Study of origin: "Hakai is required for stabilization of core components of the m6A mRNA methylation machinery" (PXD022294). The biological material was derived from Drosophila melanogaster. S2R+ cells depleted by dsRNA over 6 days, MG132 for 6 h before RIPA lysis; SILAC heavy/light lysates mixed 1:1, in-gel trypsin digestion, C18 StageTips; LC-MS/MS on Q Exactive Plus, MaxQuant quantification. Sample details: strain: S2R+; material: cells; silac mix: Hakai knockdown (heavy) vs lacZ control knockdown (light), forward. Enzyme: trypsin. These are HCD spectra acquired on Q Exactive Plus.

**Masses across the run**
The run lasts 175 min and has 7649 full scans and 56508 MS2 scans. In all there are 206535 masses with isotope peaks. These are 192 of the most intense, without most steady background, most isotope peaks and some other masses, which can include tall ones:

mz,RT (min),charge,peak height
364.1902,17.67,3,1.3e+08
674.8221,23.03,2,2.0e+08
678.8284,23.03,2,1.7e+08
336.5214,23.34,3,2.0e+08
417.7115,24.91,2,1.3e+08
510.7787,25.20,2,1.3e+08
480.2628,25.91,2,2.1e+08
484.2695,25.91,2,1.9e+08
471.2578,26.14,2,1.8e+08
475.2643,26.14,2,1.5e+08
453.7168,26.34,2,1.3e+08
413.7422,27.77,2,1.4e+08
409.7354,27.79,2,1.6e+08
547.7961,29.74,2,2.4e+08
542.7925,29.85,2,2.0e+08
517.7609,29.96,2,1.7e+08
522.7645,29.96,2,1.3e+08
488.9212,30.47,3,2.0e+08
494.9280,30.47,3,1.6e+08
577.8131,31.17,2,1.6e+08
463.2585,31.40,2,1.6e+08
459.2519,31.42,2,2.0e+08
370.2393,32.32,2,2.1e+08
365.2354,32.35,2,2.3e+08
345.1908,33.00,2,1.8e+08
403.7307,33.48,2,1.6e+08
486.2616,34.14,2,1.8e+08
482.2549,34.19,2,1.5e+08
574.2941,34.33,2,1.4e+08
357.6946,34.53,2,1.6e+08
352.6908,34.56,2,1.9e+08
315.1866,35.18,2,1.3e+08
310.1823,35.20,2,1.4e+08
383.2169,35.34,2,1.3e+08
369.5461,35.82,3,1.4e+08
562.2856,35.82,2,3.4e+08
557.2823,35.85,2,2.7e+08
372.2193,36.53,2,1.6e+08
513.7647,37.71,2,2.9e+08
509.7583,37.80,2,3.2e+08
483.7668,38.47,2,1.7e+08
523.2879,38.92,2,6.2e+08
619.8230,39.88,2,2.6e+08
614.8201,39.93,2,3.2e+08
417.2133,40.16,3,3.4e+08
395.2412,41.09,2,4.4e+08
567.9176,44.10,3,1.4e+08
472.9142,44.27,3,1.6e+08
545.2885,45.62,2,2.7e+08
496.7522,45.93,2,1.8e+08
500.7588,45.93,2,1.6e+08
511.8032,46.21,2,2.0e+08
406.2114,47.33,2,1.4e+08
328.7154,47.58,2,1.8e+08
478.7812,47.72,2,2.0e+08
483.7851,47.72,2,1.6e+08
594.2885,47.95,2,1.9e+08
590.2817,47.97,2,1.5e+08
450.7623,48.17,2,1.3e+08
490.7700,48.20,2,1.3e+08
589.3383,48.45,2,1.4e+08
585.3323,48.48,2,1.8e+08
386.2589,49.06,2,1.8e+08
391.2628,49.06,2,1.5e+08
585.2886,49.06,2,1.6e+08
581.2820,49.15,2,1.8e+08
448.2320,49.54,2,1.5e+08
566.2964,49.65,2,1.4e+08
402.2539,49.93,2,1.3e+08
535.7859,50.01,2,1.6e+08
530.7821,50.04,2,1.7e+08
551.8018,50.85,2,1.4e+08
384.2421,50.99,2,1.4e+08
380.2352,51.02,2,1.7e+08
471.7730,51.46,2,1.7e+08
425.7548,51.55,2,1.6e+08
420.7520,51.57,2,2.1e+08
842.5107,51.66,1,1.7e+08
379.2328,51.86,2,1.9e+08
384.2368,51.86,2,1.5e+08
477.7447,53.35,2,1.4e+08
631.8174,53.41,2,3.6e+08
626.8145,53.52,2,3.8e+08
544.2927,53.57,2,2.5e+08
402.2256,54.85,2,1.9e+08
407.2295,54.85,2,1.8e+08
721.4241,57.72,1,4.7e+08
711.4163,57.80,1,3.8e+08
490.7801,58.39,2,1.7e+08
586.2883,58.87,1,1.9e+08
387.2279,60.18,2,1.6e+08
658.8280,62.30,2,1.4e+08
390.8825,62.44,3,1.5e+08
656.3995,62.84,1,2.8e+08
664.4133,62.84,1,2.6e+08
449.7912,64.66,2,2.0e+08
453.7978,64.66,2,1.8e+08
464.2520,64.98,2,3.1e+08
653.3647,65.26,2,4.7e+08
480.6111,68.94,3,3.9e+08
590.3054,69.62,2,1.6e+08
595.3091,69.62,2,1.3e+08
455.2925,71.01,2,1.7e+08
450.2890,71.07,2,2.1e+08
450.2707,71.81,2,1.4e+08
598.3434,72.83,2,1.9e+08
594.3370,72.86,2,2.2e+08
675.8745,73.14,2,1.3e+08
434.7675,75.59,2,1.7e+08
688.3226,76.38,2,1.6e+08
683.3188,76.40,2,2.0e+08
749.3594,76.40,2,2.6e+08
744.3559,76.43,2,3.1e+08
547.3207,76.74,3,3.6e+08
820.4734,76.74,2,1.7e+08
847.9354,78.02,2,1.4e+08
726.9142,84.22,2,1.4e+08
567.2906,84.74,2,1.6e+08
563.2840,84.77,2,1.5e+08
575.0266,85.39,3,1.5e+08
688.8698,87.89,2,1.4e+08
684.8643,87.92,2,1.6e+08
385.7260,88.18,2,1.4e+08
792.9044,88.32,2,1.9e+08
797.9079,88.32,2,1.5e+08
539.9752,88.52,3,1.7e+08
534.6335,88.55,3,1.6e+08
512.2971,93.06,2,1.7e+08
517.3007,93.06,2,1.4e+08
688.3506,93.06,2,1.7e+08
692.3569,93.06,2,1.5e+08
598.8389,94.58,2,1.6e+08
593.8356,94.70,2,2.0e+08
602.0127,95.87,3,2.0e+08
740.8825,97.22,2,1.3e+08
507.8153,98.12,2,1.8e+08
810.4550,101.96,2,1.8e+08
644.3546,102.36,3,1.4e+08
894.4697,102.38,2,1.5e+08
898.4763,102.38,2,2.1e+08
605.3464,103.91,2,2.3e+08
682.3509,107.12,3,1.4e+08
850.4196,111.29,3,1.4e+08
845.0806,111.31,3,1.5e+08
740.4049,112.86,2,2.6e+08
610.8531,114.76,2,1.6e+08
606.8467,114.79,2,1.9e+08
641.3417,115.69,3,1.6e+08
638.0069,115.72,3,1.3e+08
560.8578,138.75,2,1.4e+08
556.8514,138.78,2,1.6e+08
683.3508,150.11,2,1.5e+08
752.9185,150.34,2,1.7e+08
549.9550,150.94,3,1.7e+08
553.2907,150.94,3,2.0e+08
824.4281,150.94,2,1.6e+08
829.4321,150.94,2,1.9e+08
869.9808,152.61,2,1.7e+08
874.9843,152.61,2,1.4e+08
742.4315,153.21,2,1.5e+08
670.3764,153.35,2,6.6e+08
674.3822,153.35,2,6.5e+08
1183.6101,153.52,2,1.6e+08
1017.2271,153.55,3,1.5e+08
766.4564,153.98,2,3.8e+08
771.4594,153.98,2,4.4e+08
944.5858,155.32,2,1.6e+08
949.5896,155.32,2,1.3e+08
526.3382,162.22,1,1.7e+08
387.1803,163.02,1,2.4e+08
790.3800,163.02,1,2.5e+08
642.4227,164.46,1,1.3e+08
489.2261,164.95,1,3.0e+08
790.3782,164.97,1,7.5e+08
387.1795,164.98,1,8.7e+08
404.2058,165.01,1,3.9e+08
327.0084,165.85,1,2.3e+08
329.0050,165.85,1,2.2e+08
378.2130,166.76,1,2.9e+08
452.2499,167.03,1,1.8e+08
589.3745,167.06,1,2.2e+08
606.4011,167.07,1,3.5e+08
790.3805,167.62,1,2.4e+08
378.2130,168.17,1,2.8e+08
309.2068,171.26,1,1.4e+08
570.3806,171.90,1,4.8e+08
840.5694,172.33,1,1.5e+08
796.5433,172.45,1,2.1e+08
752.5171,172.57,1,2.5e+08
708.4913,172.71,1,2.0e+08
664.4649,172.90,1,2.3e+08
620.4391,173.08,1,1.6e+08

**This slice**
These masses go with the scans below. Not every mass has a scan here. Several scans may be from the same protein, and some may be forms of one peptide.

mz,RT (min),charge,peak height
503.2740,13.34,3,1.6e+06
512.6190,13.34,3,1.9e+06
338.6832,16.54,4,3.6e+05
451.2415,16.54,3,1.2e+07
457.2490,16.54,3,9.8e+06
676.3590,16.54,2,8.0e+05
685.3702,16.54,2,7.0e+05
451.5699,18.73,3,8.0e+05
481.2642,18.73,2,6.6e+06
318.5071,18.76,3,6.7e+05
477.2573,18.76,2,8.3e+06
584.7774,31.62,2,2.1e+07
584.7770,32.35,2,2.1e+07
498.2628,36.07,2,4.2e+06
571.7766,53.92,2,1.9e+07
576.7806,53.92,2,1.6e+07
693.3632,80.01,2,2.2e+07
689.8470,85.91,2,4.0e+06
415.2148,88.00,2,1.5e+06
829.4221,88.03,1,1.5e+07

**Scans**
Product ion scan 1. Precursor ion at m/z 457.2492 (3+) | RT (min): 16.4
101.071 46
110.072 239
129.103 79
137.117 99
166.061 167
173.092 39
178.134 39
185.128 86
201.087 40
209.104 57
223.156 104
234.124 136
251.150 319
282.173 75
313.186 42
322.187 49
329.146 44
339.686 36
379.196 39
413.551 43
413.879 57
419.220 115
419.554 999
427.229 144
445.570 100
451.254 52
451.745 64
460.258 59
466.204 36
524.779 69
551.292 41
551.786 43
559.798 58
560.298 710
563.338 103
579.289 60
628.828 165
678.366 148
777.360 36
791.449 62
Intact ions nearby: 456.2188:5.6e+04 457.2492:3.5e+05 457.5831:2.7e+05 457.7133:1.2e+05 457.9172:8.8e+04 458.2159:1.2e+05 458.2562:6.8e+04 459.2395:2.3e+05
Sequence: LHAEQLDK[Label:13C(6)15N(2)]NQR[Label:13C(6)15N(4)]
P(correct): 0.99
Assigned peaks: y1+ 185.128; y2+ 313.186; y3+ 427.229; y4+ 563.338; y4++ 282.173; y5+ 678.366; y5++ 339.686; y6+ 791.449; y7++ 460.258; y8++ 524.779; y9++ 560.298; y10++ 628.828; y10+++ 419.554; b2+ 251.150; b3+ 322.187; b5+ 579.289; y7-H2O++ 451.254; y7-NH3++ 451.745; y9-H2O++ 551.292; y9-NH3++ 551.786; a2+ 223.156; AE-CO internal 173.092; AE internal 201.087; HA internal 209.104; AEQ internal 329.146; HAEQ internal 466.204; immonium Q 101.071; immonium H 110.072

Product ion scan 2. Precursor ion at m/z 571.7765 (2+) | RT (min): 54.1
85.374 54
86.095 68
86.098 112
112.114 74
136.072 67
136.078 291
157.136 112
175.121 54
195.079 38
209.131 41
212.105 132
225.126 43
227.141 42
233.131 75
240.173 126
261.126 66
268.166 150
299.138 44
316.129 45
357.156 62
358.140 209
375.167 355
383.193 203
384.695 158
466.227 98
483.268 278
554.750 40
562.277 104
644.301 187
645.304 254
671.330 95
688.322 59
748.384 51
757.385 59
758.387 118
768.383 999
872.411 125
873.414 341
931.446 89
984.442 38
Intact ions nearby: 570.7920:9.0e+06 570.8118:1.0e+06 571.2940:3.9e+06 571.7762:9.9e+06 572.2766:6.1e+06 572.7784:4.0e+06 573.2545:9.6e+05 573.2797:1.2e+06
Sequence: NPYPGMPGPGR
P(correct): 0.99
Assigned peaks: y1+ 175.121; y5+ 483.268; y7+ 671.330; y8+ 768.383; y8++ 384.695; y9+ 931.446; y9++ 466.227; b2+ 212.105; b3+ 375.167; b2-NH3+ 195.079; b3-H2O+ 357.156; b3-NH3+ 358.140; PY internal 261.126; immonium Y 136.078

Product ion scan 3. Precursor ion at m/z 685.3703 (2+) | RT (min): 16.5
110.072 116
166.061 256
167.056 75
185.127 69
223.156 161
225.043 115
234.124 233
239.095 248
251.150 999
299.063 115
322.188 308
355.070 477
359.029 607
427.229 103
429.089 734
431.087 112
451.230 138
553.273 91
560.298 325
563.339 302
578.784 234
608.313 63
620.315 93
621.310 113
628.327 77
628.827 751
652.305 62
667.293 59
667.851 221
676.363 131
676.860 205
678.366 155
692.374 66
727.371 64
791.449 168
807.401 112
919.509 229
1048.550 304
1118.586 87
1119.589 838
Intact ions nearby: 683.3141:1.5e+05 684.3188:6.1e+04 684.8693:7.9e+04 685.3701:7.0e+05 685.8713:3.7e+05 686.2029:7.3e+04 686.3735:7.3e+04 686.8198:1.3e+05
The same neutral mass as scan 1, at another charge and at about the same time. The peaks in common include that scan's b3+, y1+, y3+, y4+, y5+, y6+, y9++ and y10++.
Sequence: LHAEQLDK[Label:13C(6)15N(2)]NQR[Label:13C(6)15N(4)]
P(correct): 0.99
Assigned peaks: y1+ 185.127; y3+ 427.229; y4+ 563.339; y5+ 678.366; y6+ 791.449; y7+ 919.509; y8+ 1048.550; y9+ 1119.589; y9++ 560.298; y10++ 628.827; b2+ 251.150; b3+ 322.188; b4+ 451.230; b6+ 692.374; b7+ 807.401; y10-NH3++ 620.315; a2+ 223.156; precursor-H2O++ 676.363; precursor-NH3++ 676.860; immonium H 110.072

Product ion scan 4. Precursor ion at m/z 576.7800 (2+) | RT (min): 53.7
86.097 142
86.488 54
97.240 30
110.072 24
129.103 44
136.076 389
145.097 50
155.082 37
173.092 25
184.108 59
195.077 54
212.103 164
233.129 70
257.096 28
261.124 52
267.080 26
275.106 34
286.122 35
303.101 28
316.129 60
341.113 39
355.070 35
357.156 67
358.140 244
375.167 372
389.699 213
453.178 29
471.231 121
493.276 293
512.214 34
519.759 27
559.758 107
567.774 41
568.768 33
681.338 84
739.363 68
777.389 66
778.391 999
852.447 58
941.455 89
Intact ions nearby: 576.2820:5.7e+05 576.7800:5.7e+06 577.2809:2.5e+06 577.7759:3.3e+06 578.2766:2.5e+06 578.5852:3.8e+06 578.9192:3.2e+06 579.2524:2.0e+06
Compared with scan 2, this peptide measures about 10.01 Da heavier. The peaks in common include that scan's b2+ and b3+. Moved by the same mass, divided by the ion's charge: scan 2's y5+ to 493.276, y7+ to 681.338, y8+ to 778.391, y8++ to 389.699, y9+ to 941.455.
Sequence: NPYPGMPGPGR[Label:13C(6)15N(4)]
P(correct): 0.99
Assigned peaks: y5+ 493.276; y7+ 681.338; y8+ 778.391; y8++ 389.699; y9+ 941.455; y9++ 471.231; y10++ 519.759; b2+ 212.103; b3+ 375.167; b2-NH3+ 195.077; b3-H2O+ 357.156; b3-NH3+ 358.140; b5-NH3+ 512.214; a2+ 184.108; precursor-H2O++ 567.774; PG internal 155.082; PY-CO internal 233.129; PY internal 261.124; PGM internal 286.122; immonium Y 136.076

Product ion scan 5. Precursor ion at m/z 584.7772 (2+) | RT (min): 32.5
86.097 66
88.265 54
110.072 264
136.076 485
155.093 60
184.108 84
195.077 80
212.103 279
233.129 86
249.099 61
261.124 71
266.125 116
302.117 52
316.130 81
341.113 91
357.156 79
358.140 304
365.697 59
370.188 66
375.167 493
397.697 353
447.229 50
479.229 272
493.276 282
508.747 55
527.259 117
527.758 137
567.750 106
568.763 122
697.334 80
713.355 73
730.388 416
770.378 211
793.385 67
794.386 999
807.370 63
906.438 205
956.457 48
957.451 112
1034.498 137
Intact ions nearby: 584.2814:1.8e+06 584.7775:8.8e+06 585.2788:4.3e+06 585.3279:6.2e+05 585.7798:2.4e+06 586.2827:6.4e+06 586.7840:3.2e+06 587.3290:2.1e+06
Against scan 4, this peptide measures about 15.99 Da heavier. Shared peaks include scan 4's b2+, b3+ and y5+. Shifted by that mass, divided by the ion's charge: scan 4's y7+ to 697.334, y8+ to 794.386, y8++ to 397.697, y9+ to 957.451, y9++ to 479.229.
Sequence: NPYPGM[Oxidation]PGPGR[Label:13C(6)15N(4)]
P(correct): 0.99
Assigned peaks: y5+ 493.276; y7+ 697.334; y8+ 794.386; y8++ 397.697; y9+ 957.451; y9++ 479.229; y10++ 527.758; b2+ 212.103; b3+ 375.167; y8-CH4SO+ 730.388; y8-CH4SO++ 365.697; y9-CH4SO++ 447.229; b2-NH3+ 195.077; b3-H2O+ 357.156; b3-NH3+ 358.140; a2+ 184.108; PY-CO internal 233.129; PY internal 261.124; PGM[Oxidation] internal 302.117; immonium Y 136.076

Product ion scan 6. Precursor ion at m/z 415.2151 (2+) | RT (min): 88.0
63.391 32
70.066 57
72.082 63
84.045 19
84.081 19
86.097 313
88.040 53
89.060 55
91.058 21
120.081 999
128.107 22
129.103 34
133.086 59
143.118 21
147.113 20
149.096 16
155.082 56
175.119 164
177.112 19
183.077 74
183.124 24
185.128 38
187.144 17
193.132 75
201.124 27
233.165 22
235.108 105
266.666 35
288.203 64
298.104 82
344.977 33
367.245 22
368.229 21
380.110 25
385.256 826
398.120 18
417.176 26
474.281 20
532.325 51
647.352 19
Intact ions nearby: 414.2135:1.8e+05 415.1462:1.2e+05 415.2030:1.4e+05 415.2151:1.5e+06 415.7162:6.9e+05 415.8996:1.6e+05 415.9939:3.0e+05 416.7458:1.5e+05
Sequence: [Gln->pyro-Glu]-QADFPLR
P(correct): 0.99
Assigned peaks: y1+ 175.119; y2+ 288.203; y3+ 385.256; y4+ 532.325; y4++ 266.666; y5+ 647.352; b2+ 183.077; b3+ 298.104; y3-H2O+ 367.245; y3-NH3+ 368.229; a1+ 84.045; a2+ 155.082; immonium P 70.066; immonium L/I 86.097; immonium D 88.040; immonium F 120.081

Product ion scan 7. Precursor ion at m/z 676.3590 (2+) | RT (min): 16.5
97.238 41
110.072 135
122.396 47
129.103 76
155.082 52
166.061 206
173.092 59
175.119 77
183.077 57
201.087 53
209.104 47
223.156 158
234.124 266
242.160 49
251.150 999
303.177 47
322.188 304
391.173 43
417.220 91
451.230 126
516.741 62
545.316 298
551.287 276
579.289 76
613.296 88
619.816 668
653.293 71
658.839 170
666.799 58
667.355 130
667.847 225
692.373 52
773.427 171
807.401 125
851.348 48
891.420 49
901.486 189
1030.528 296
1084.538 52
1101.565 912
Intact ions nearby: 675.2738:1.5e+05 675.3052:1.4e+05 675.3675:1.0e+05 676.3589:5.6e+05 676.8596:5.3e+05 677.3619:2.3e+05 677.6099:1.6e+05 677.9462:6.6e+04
Against scan 1, this peptide measures about 18.02 Da lighter. The peaks in common include scan 1's b2+, b3+ and b5+. Shifted by that mass, divided by the ion's charge: scan 1's y4+ to 545.316, y6+ to 773.427, y9++ to 551.287, y10++ to 619.816.
Sequence: LHAEQLDKNQR
P(correct): 0.99
Assigned peaks: y1+ 175.119; y2+ 303.177; y3+ 417.220; y4+ 545.316; y6+ 773.427; y7+ 901.486; y8+ 1030.528; y9+ 1101.565; y9++ 551.287; y10++ 619.816; b2+ 251.150; b3+ 322.188; b4+ 451.230; b5+ 579.289; b6+ 692.373; b7+ 807.401; y9-NH3+ 1084.538; a2+ 223.156; precursor-H2O++ 667.355; precursor-NH3++ 667.847; AE-CO internal 173.092; AE-H2O internal 183.077; AE internal 201.087; HA internal 209.104; immonium H 110.072

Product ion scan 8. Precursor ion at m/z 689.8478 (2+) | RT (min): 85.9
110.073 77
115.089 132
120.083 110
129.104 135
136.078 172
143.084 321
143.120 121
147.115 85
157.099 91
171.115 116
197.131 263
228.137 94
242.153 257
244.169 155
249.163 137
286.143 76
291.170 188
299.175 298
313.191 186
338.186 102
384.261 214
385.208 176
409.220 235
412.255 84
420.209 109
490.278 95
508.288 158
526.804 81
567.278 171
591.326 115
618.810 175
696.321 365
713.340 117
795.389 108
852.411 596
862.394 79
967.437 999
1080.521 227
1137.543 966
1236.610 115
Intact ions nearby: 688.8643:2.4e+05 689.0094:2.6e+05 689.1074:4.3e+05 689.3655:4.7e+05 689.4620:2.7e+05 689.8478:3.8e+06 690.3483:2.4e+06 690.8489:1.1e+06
Sequence: AAVGLN[Deamidated]GVEFEGSK
P(correct): 0.99
Assigned peaks: y1+ 147.115; y3+ 291.170; y4+ 420.209; y5+ 567.278; y6+ 696.321; y7+ 795.389; y8+ 852.411; y9+ 967.437; y10+ 1080.521; y11+ 1137.543; y12+ 1236.610; y12++ 618.810; b2+ 143.084; b3+ 242.153; b4+ 299.175; b5+ 412.255; a2+ 115.089; a5+ 384.261; VGLN[Deamidated] internal 385.208; immonium F 120.083

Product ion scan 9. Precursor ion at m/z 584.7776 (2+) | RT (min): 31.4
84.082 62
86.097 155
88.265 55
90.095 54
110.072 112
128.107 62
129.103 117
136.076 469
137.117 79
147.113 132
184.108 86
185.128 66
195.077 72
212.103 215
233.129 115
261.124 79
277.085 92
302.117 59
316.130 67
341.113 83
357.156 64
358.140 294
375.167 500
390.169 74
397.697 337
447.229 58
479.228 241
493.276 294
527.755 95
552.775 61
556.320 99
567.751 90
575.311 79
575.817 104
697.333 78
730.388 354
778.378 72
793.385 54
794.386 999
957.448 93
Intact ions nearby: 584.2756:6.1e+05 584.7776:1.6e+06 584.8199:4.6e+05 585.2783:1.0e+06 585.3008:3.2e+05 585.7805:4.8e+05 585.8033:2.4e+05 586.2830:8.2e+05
Same precursor as scan 5. The peaks in common include that scan's b3+, y5+, y7+, y8+, y8++, y9+, y9++ and y10++.
Sequence: NPYPGM[Oxidation]PGPGR[Label:13C(6)15N(4)]
P(correct): 0.99
Assigned peaks: y1+ 185.128; y5+ 493.276; y7+ 697.333; y8+ 794.386; y8++ 397.697; y9+ 957.448; y9++ 479.228; y10++ 527.755; b2+ 212.103; b3+ 375.167; y8-CH4SO+ 730.388; y9-CH4SO++ 447.229; b2-NH3+ 195.077; b3-H2O+ 357.156; b3-NH3+ 358.140; a2+ 184.108; precursor-CH4SO++ 552.775; PY-CO internal 233.129; PY internal 261.124; PGM[Oxidation] internal 302.117; immonium Y 136.076

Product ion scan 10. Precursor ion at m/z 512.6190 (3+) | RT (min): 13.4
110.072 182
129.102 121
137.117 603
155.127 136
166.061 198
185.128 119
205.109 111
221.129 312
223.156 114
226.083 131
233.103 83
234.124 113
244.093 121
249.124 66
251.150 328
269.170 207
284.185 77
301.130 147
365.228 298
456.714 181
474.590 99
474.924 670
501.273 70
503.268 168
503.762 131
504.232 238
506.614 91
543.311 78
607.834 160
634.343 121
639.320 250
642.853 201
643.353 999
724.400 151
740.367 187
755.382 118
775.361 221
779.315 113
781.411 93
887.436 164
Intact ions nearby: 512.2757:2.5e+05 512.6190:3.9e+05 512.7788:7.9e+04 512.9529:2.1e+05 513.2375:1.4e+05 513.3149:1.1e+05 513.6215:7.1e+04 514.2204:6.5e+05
Relative to scan 3, the neutral mass is about 166.11 Da heavier. Shared peaks include that scan's b2+ and y1+. Shifted by that mass, divided by the ion's charge: that scan's y9++ to 643.353 (y10++ here).
Sequence: LHAEQLDK[Label:13C(6)15N(2)]NQR[Label:13C(6)15N(4)]R[Label:13C(6)15N(4)]
P(correct): 0.85
Assigned peaks: y1+ 185.128; y5++ 365.228; y8++ 543.311; y9++ 607.834; y10++ 643.353; y11+++ 474.924; b2+ 251.150; y10-H2O++ 634.343; a2+ 223.156; precursor-H2O+++ 506.614; immonium H 110.072

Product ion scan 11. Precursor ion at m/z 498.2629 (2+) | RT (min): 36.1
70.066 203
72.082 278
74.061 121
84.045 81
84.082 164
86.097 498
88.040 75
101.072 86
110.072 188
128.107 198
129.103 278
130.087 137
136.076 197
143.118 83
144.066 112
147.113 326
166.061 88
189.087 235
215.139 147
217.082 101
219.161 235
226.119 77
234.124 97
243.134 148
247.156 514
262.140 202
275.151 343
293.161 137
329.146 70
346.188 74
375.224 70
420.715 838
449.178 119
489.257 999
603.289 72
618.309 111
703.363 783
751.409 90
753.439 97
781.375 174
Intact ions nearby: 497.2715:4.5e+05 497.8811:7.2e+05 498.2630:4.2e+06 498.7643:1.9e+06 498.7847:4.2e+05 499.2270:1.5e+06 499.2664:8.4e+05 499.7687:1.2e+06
Sequence: [Acetyl]-LHAEQLDK
P(correct): 0.85
Assigned peaks: y1+ 147.113; y2+ 262.140; y3+ 375.224; y6+ 703.363; y7++ 420.715; b2+ 293.161; y1-H2O+ 129.103; y1-NH3+ 130.087; b2-H2O+ 275.151; b3-H2O+ 346.188; b5-H2O+ 603.289; a1+ 128.107; precursor-H2O++ 489.257; AEQ internal 329.146; immonium E-H2O 84.045; immonium K-NH3 84.082; immonium L/I 86.097; immonium D 88.040; immonium Q 101.072; immonium H 110.072

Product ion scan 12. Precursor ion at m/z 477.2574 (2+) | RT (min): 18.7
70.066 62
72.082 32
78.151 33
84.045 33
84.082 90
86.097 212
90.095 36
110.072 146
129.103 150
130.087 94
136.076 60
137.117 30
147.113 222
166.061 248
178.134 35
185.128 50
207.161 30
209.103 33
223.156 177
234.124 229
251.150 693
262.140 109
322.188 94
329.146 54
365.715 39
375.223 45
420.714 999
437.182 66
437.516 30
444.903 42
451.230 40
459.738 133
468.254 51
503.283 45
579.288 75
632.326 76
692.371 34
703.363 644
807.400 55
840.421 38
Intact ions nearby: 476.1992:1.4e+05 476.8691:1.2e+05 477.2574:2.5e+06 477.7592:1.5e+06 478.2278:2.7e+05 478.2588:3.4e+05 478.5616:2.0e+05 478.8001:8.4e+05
Relative to scan 11, the neutral mass is about 42.01 Da lighter. Recurring here: that scan's y1+, y2+, y3+, y6+ and y7++. Shifted by that mass: scan 11's b2+ to 251.150.
Sequence: LHAEQLDK
P(correct): 0.99
Assigned peaks: y1+ 147.113; y2+ 262.140; y3+ 375.223; y4+ 503.283; y5+ 632.326; y6+ 703.363; y7+ 840.421; y7++ 420.714; b2+ 251.150; b3+ 322.188; b4+ 451.230; b5+ 579.288; b6+ 692.371; b7+ 807.400; y1-H2O+ 129.103; y1-NH3+ 130.087; a2+ 223.156; precursor-H2O++ 468.254; HA internal 209.103; AEQ internal 329.146; immonium E-H2O 84.045; immonium K-NH3 84.082; immonium L/I 86.097; immonium H 110.072

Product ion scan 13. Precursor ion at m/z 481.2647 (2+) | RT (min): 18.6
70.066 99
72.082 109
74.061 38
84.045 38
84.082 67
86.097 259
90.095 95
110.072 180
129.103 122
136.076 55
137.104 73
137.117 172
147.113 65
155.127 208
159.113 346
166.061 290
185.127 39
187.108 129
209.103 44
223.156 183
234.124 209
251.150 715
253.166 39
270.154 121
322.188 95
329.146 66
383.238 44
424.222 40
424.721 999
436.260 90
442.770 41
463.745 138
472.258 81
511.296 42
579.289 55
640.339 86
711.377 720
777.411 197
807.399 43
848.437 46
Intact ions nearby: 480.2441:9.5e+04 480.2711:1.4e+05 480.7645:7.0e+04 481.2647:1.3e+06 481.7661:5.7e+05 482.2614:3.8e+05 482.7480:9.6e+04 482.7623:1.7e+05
Against scan 12, the neutral mass is about 8.01 Da heavier. Recurring here: scan 12's b2+, b3+, b5+ and b7+. Moved by the same mass: that scan's y1+ to 155.127, y2+ to 270.154, y3+ to 383.238, y4+ to 511.296, y5+ to 640.339.
Sequence: LHAEQLDK[Label:13C(6)15N(2)]
P(correct): 0.99
Assigned peaks: y1+ 155.127; y2+ 270.154; y3+ 383.238; y4+ 511.296; y5+ 640.339; y6+ 711.377; y7+ 848.437; y7++ 424.721; b2+ 251.150; b3+ 322.188; b5+ 579.289; b7+ 807.399; y1-H2O+ 137.117; a2+ 223.156; precursor-H2O++ 472.258; HA internal 209.103; AEQ internal 329.146; immonium E-H2O 84.045; immonium L/I 86.097; immonium H 110.072

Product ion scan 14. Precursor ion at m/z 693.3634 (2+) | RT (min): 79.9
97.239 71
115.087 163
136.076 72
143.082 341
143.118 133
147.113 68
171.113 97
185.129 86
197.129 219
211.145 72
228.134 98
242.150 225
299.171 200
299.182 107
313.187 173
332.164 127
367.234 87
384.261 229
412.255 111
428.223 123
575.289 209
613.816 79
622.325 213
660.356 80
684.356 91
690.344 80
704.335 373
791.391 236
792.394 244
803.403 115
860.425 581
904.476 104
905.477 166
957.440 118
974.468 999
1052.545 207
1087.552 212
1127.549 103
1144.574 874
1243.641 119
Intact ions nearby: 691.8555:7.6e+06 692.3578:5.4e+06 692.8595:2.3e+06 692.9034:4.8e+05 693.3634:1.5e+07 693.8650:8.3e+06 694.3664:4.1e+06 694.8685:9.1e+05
Relative to scan 8, the neutral mass is about 7.03 Da heavier. The peaks in common include that scan's b2+, b3+, b4+ and b5+. Shifted by that mass, divided by the ion's charge: scan 8's y9+ to 974.468, y12+ to 1243.641, y12++ to 622.325.
Sequence: AAVGLNGVEFEGSK[Label:13C(6)15N(2)]
P(correct): 0.99
Assigned peaks: y3+ 299.182; y4+ 428.223; y5+ 575.289; y6+ 704.335; y7+ 803.403; y8+ 860.425; y9+ 974.468; y12+ 1243.641; y12++ 622.325; b2+ 143.082; b3+ 242.150; b4+ 299.171; b5+ 412.255; b11+ 1087.552; b12+ 1144.574; y9-NH3+ 957.440; y12-NH3++ 613.816; a2+ 115.087; a5+ 384.261; precursor-H2O++ 684.356; AV-CO internal 143.118; AV internal 171.113; LN internal 228.134

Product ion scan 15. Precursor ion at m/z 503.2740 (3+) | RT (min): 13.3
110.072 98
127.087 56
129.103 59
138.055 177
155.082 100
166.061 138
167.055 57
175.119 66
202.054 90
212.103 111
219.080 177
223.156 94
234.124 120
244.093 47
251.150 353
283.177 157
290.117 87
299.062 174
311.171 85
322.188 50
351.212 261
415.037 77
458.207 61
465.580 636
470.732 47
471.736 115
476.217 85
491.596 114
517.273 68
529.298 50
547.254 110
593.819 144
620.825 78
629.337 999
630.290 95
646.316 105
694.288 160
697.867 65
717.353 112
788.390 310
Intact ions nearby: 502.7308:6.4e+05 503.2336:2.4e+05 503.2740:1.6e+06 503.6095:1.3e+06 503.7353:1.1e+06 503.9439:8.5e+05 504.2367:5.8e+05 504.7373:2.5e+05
Relative to scan 7, the neutral mass is about 156.10 Da heavier. Recurring here: that scan's b2+, b3+ and y1+. Moved by the same mass, divided by the ion's charge: that scan's y9++ to 629.337 (y10++ here), y10++ to 697.867 (y11++ here).
Sequence: LHAEQLDKNQRR
P(correct): 0.99
Assigned peaks: y1+ 175.119; y5++ 351.212; y8++ 529.298; y9++ 593.819; y10++ 629.337; y11++ 697.867; y11+++ 465.580; b2+ 251.150; b3+ 322.188; y10-NH3++ 620.825; a2+ 223.156; immonium H 110.072

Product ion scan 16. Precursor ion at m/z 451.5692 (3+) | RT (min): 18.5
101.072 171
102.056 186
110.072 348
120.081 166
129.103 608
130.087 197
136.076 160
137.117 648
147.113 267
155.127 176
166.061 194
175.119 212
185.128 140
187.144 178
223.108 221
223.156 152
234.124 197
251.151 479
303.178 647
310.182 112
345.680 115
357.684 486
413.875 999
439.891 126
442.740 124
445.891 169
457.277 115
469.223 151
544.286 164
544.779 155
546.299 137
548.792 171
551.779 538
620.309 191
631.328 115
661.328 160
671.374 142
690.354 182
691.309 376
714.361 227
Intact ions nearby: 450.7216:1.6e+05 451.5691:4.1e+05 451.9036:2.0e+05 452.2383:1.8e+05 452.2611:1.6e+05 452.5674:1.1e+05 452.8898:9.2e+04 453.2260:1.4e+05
Compared with scan 7, this peptide measures about 0.98 Da heavier. The peaks in common include scan 7's b2+, y1+ and y2+. Shifted by that mass, divided by the ion's charge: that scan's y4+ to 546.299, y9++ to 551.779, y10++ to 620.309.
Sequence: LHAEQLDKN[Deamidated]QR
P(correct): 0.95
Assigned peaks: y1+ 175.119; y2+ 303.178; y4+ 546.299; y5+ 661.328; y9++ 551.779; y10++ 620.309; y10+++ 413.875; b2+ 251.151; a2+ 223.156; precursor-NH3+++ 445.891; immonium Q 101.072; immonium E 102.056; immonium H 110.072

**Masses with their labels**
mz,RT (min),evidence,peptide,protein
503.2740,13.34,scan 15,LHAEQLDKNQRR,Imp
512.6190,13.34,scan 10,LHAEQLDK[Label:13C(6)15N(2)]NQR[Label:13C(6)15N(4)]R[Label:13C(6)15N(4)],Imp
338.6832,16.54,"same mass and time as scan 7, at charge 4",LHAEQLDKNQR,Imp
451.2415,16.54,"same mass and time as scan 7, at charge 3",LHAEQLDKNQR,Imp
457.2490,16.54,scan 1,LHAEQLDK[Label:13C(6)15N(2)]NQR[Label:13C(6)15N(4)],Imp
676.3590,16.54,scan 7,LHAEQLDKNQR,Imp
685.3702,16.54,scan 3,LHAEQLDK[Label:13C(6)15N(2)]NQR[Label:13C(6)15N(4)],Imp
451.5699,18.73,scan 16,LHAEQLDKN[Deamidated]QR,Imp
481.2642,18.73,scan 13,LHAEQLDK[Label:13C(6)15N(2)],Imp
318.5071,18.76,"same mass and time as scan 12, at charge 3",LHAEQLDK,Imp
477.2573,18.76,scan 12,LHAEQLDK,Imp
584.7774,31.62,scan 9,NPYPGM[Oxidation]PGPGR[Label:13C(6)15N(4)],Imp
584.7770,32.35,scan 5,NPYPGM[Oxidation]PGPGR[Label:13C(6)15N(4)],Imp
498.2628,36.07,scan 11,[Acetyl]-LHAEQLDK,Imp
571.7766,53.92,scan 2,NPYPGMPGPGR,Imp
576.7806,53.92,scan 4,NPYPGMPGPGR[Label:13C(6)15N(4)],Imp
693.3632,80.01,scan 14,AAVGLNGVEFEGSK[Label:13C(6)15N(2)],Imp
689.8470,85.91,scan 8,AAVGLN[Deamidated]GVEFEGSK,Imp
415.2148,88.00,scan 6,[Gln->pyro-Glu]-QADFPLR,Imp
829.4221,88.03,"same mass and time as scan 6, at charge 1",[Gln->pyro-Glu]-QADFPLR,Imp

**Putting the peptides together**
- Scans 1, 2, 3, 4, 5, 6, 7, 8, 9, 10, 11, 12, 13, 14, 15 and 16: 6 peptides of IGF-II mRNA-binding protein, isoform K (Imp, Q0KHU2). These scans cover residues 90-115 and 122-139 of its 631 residues.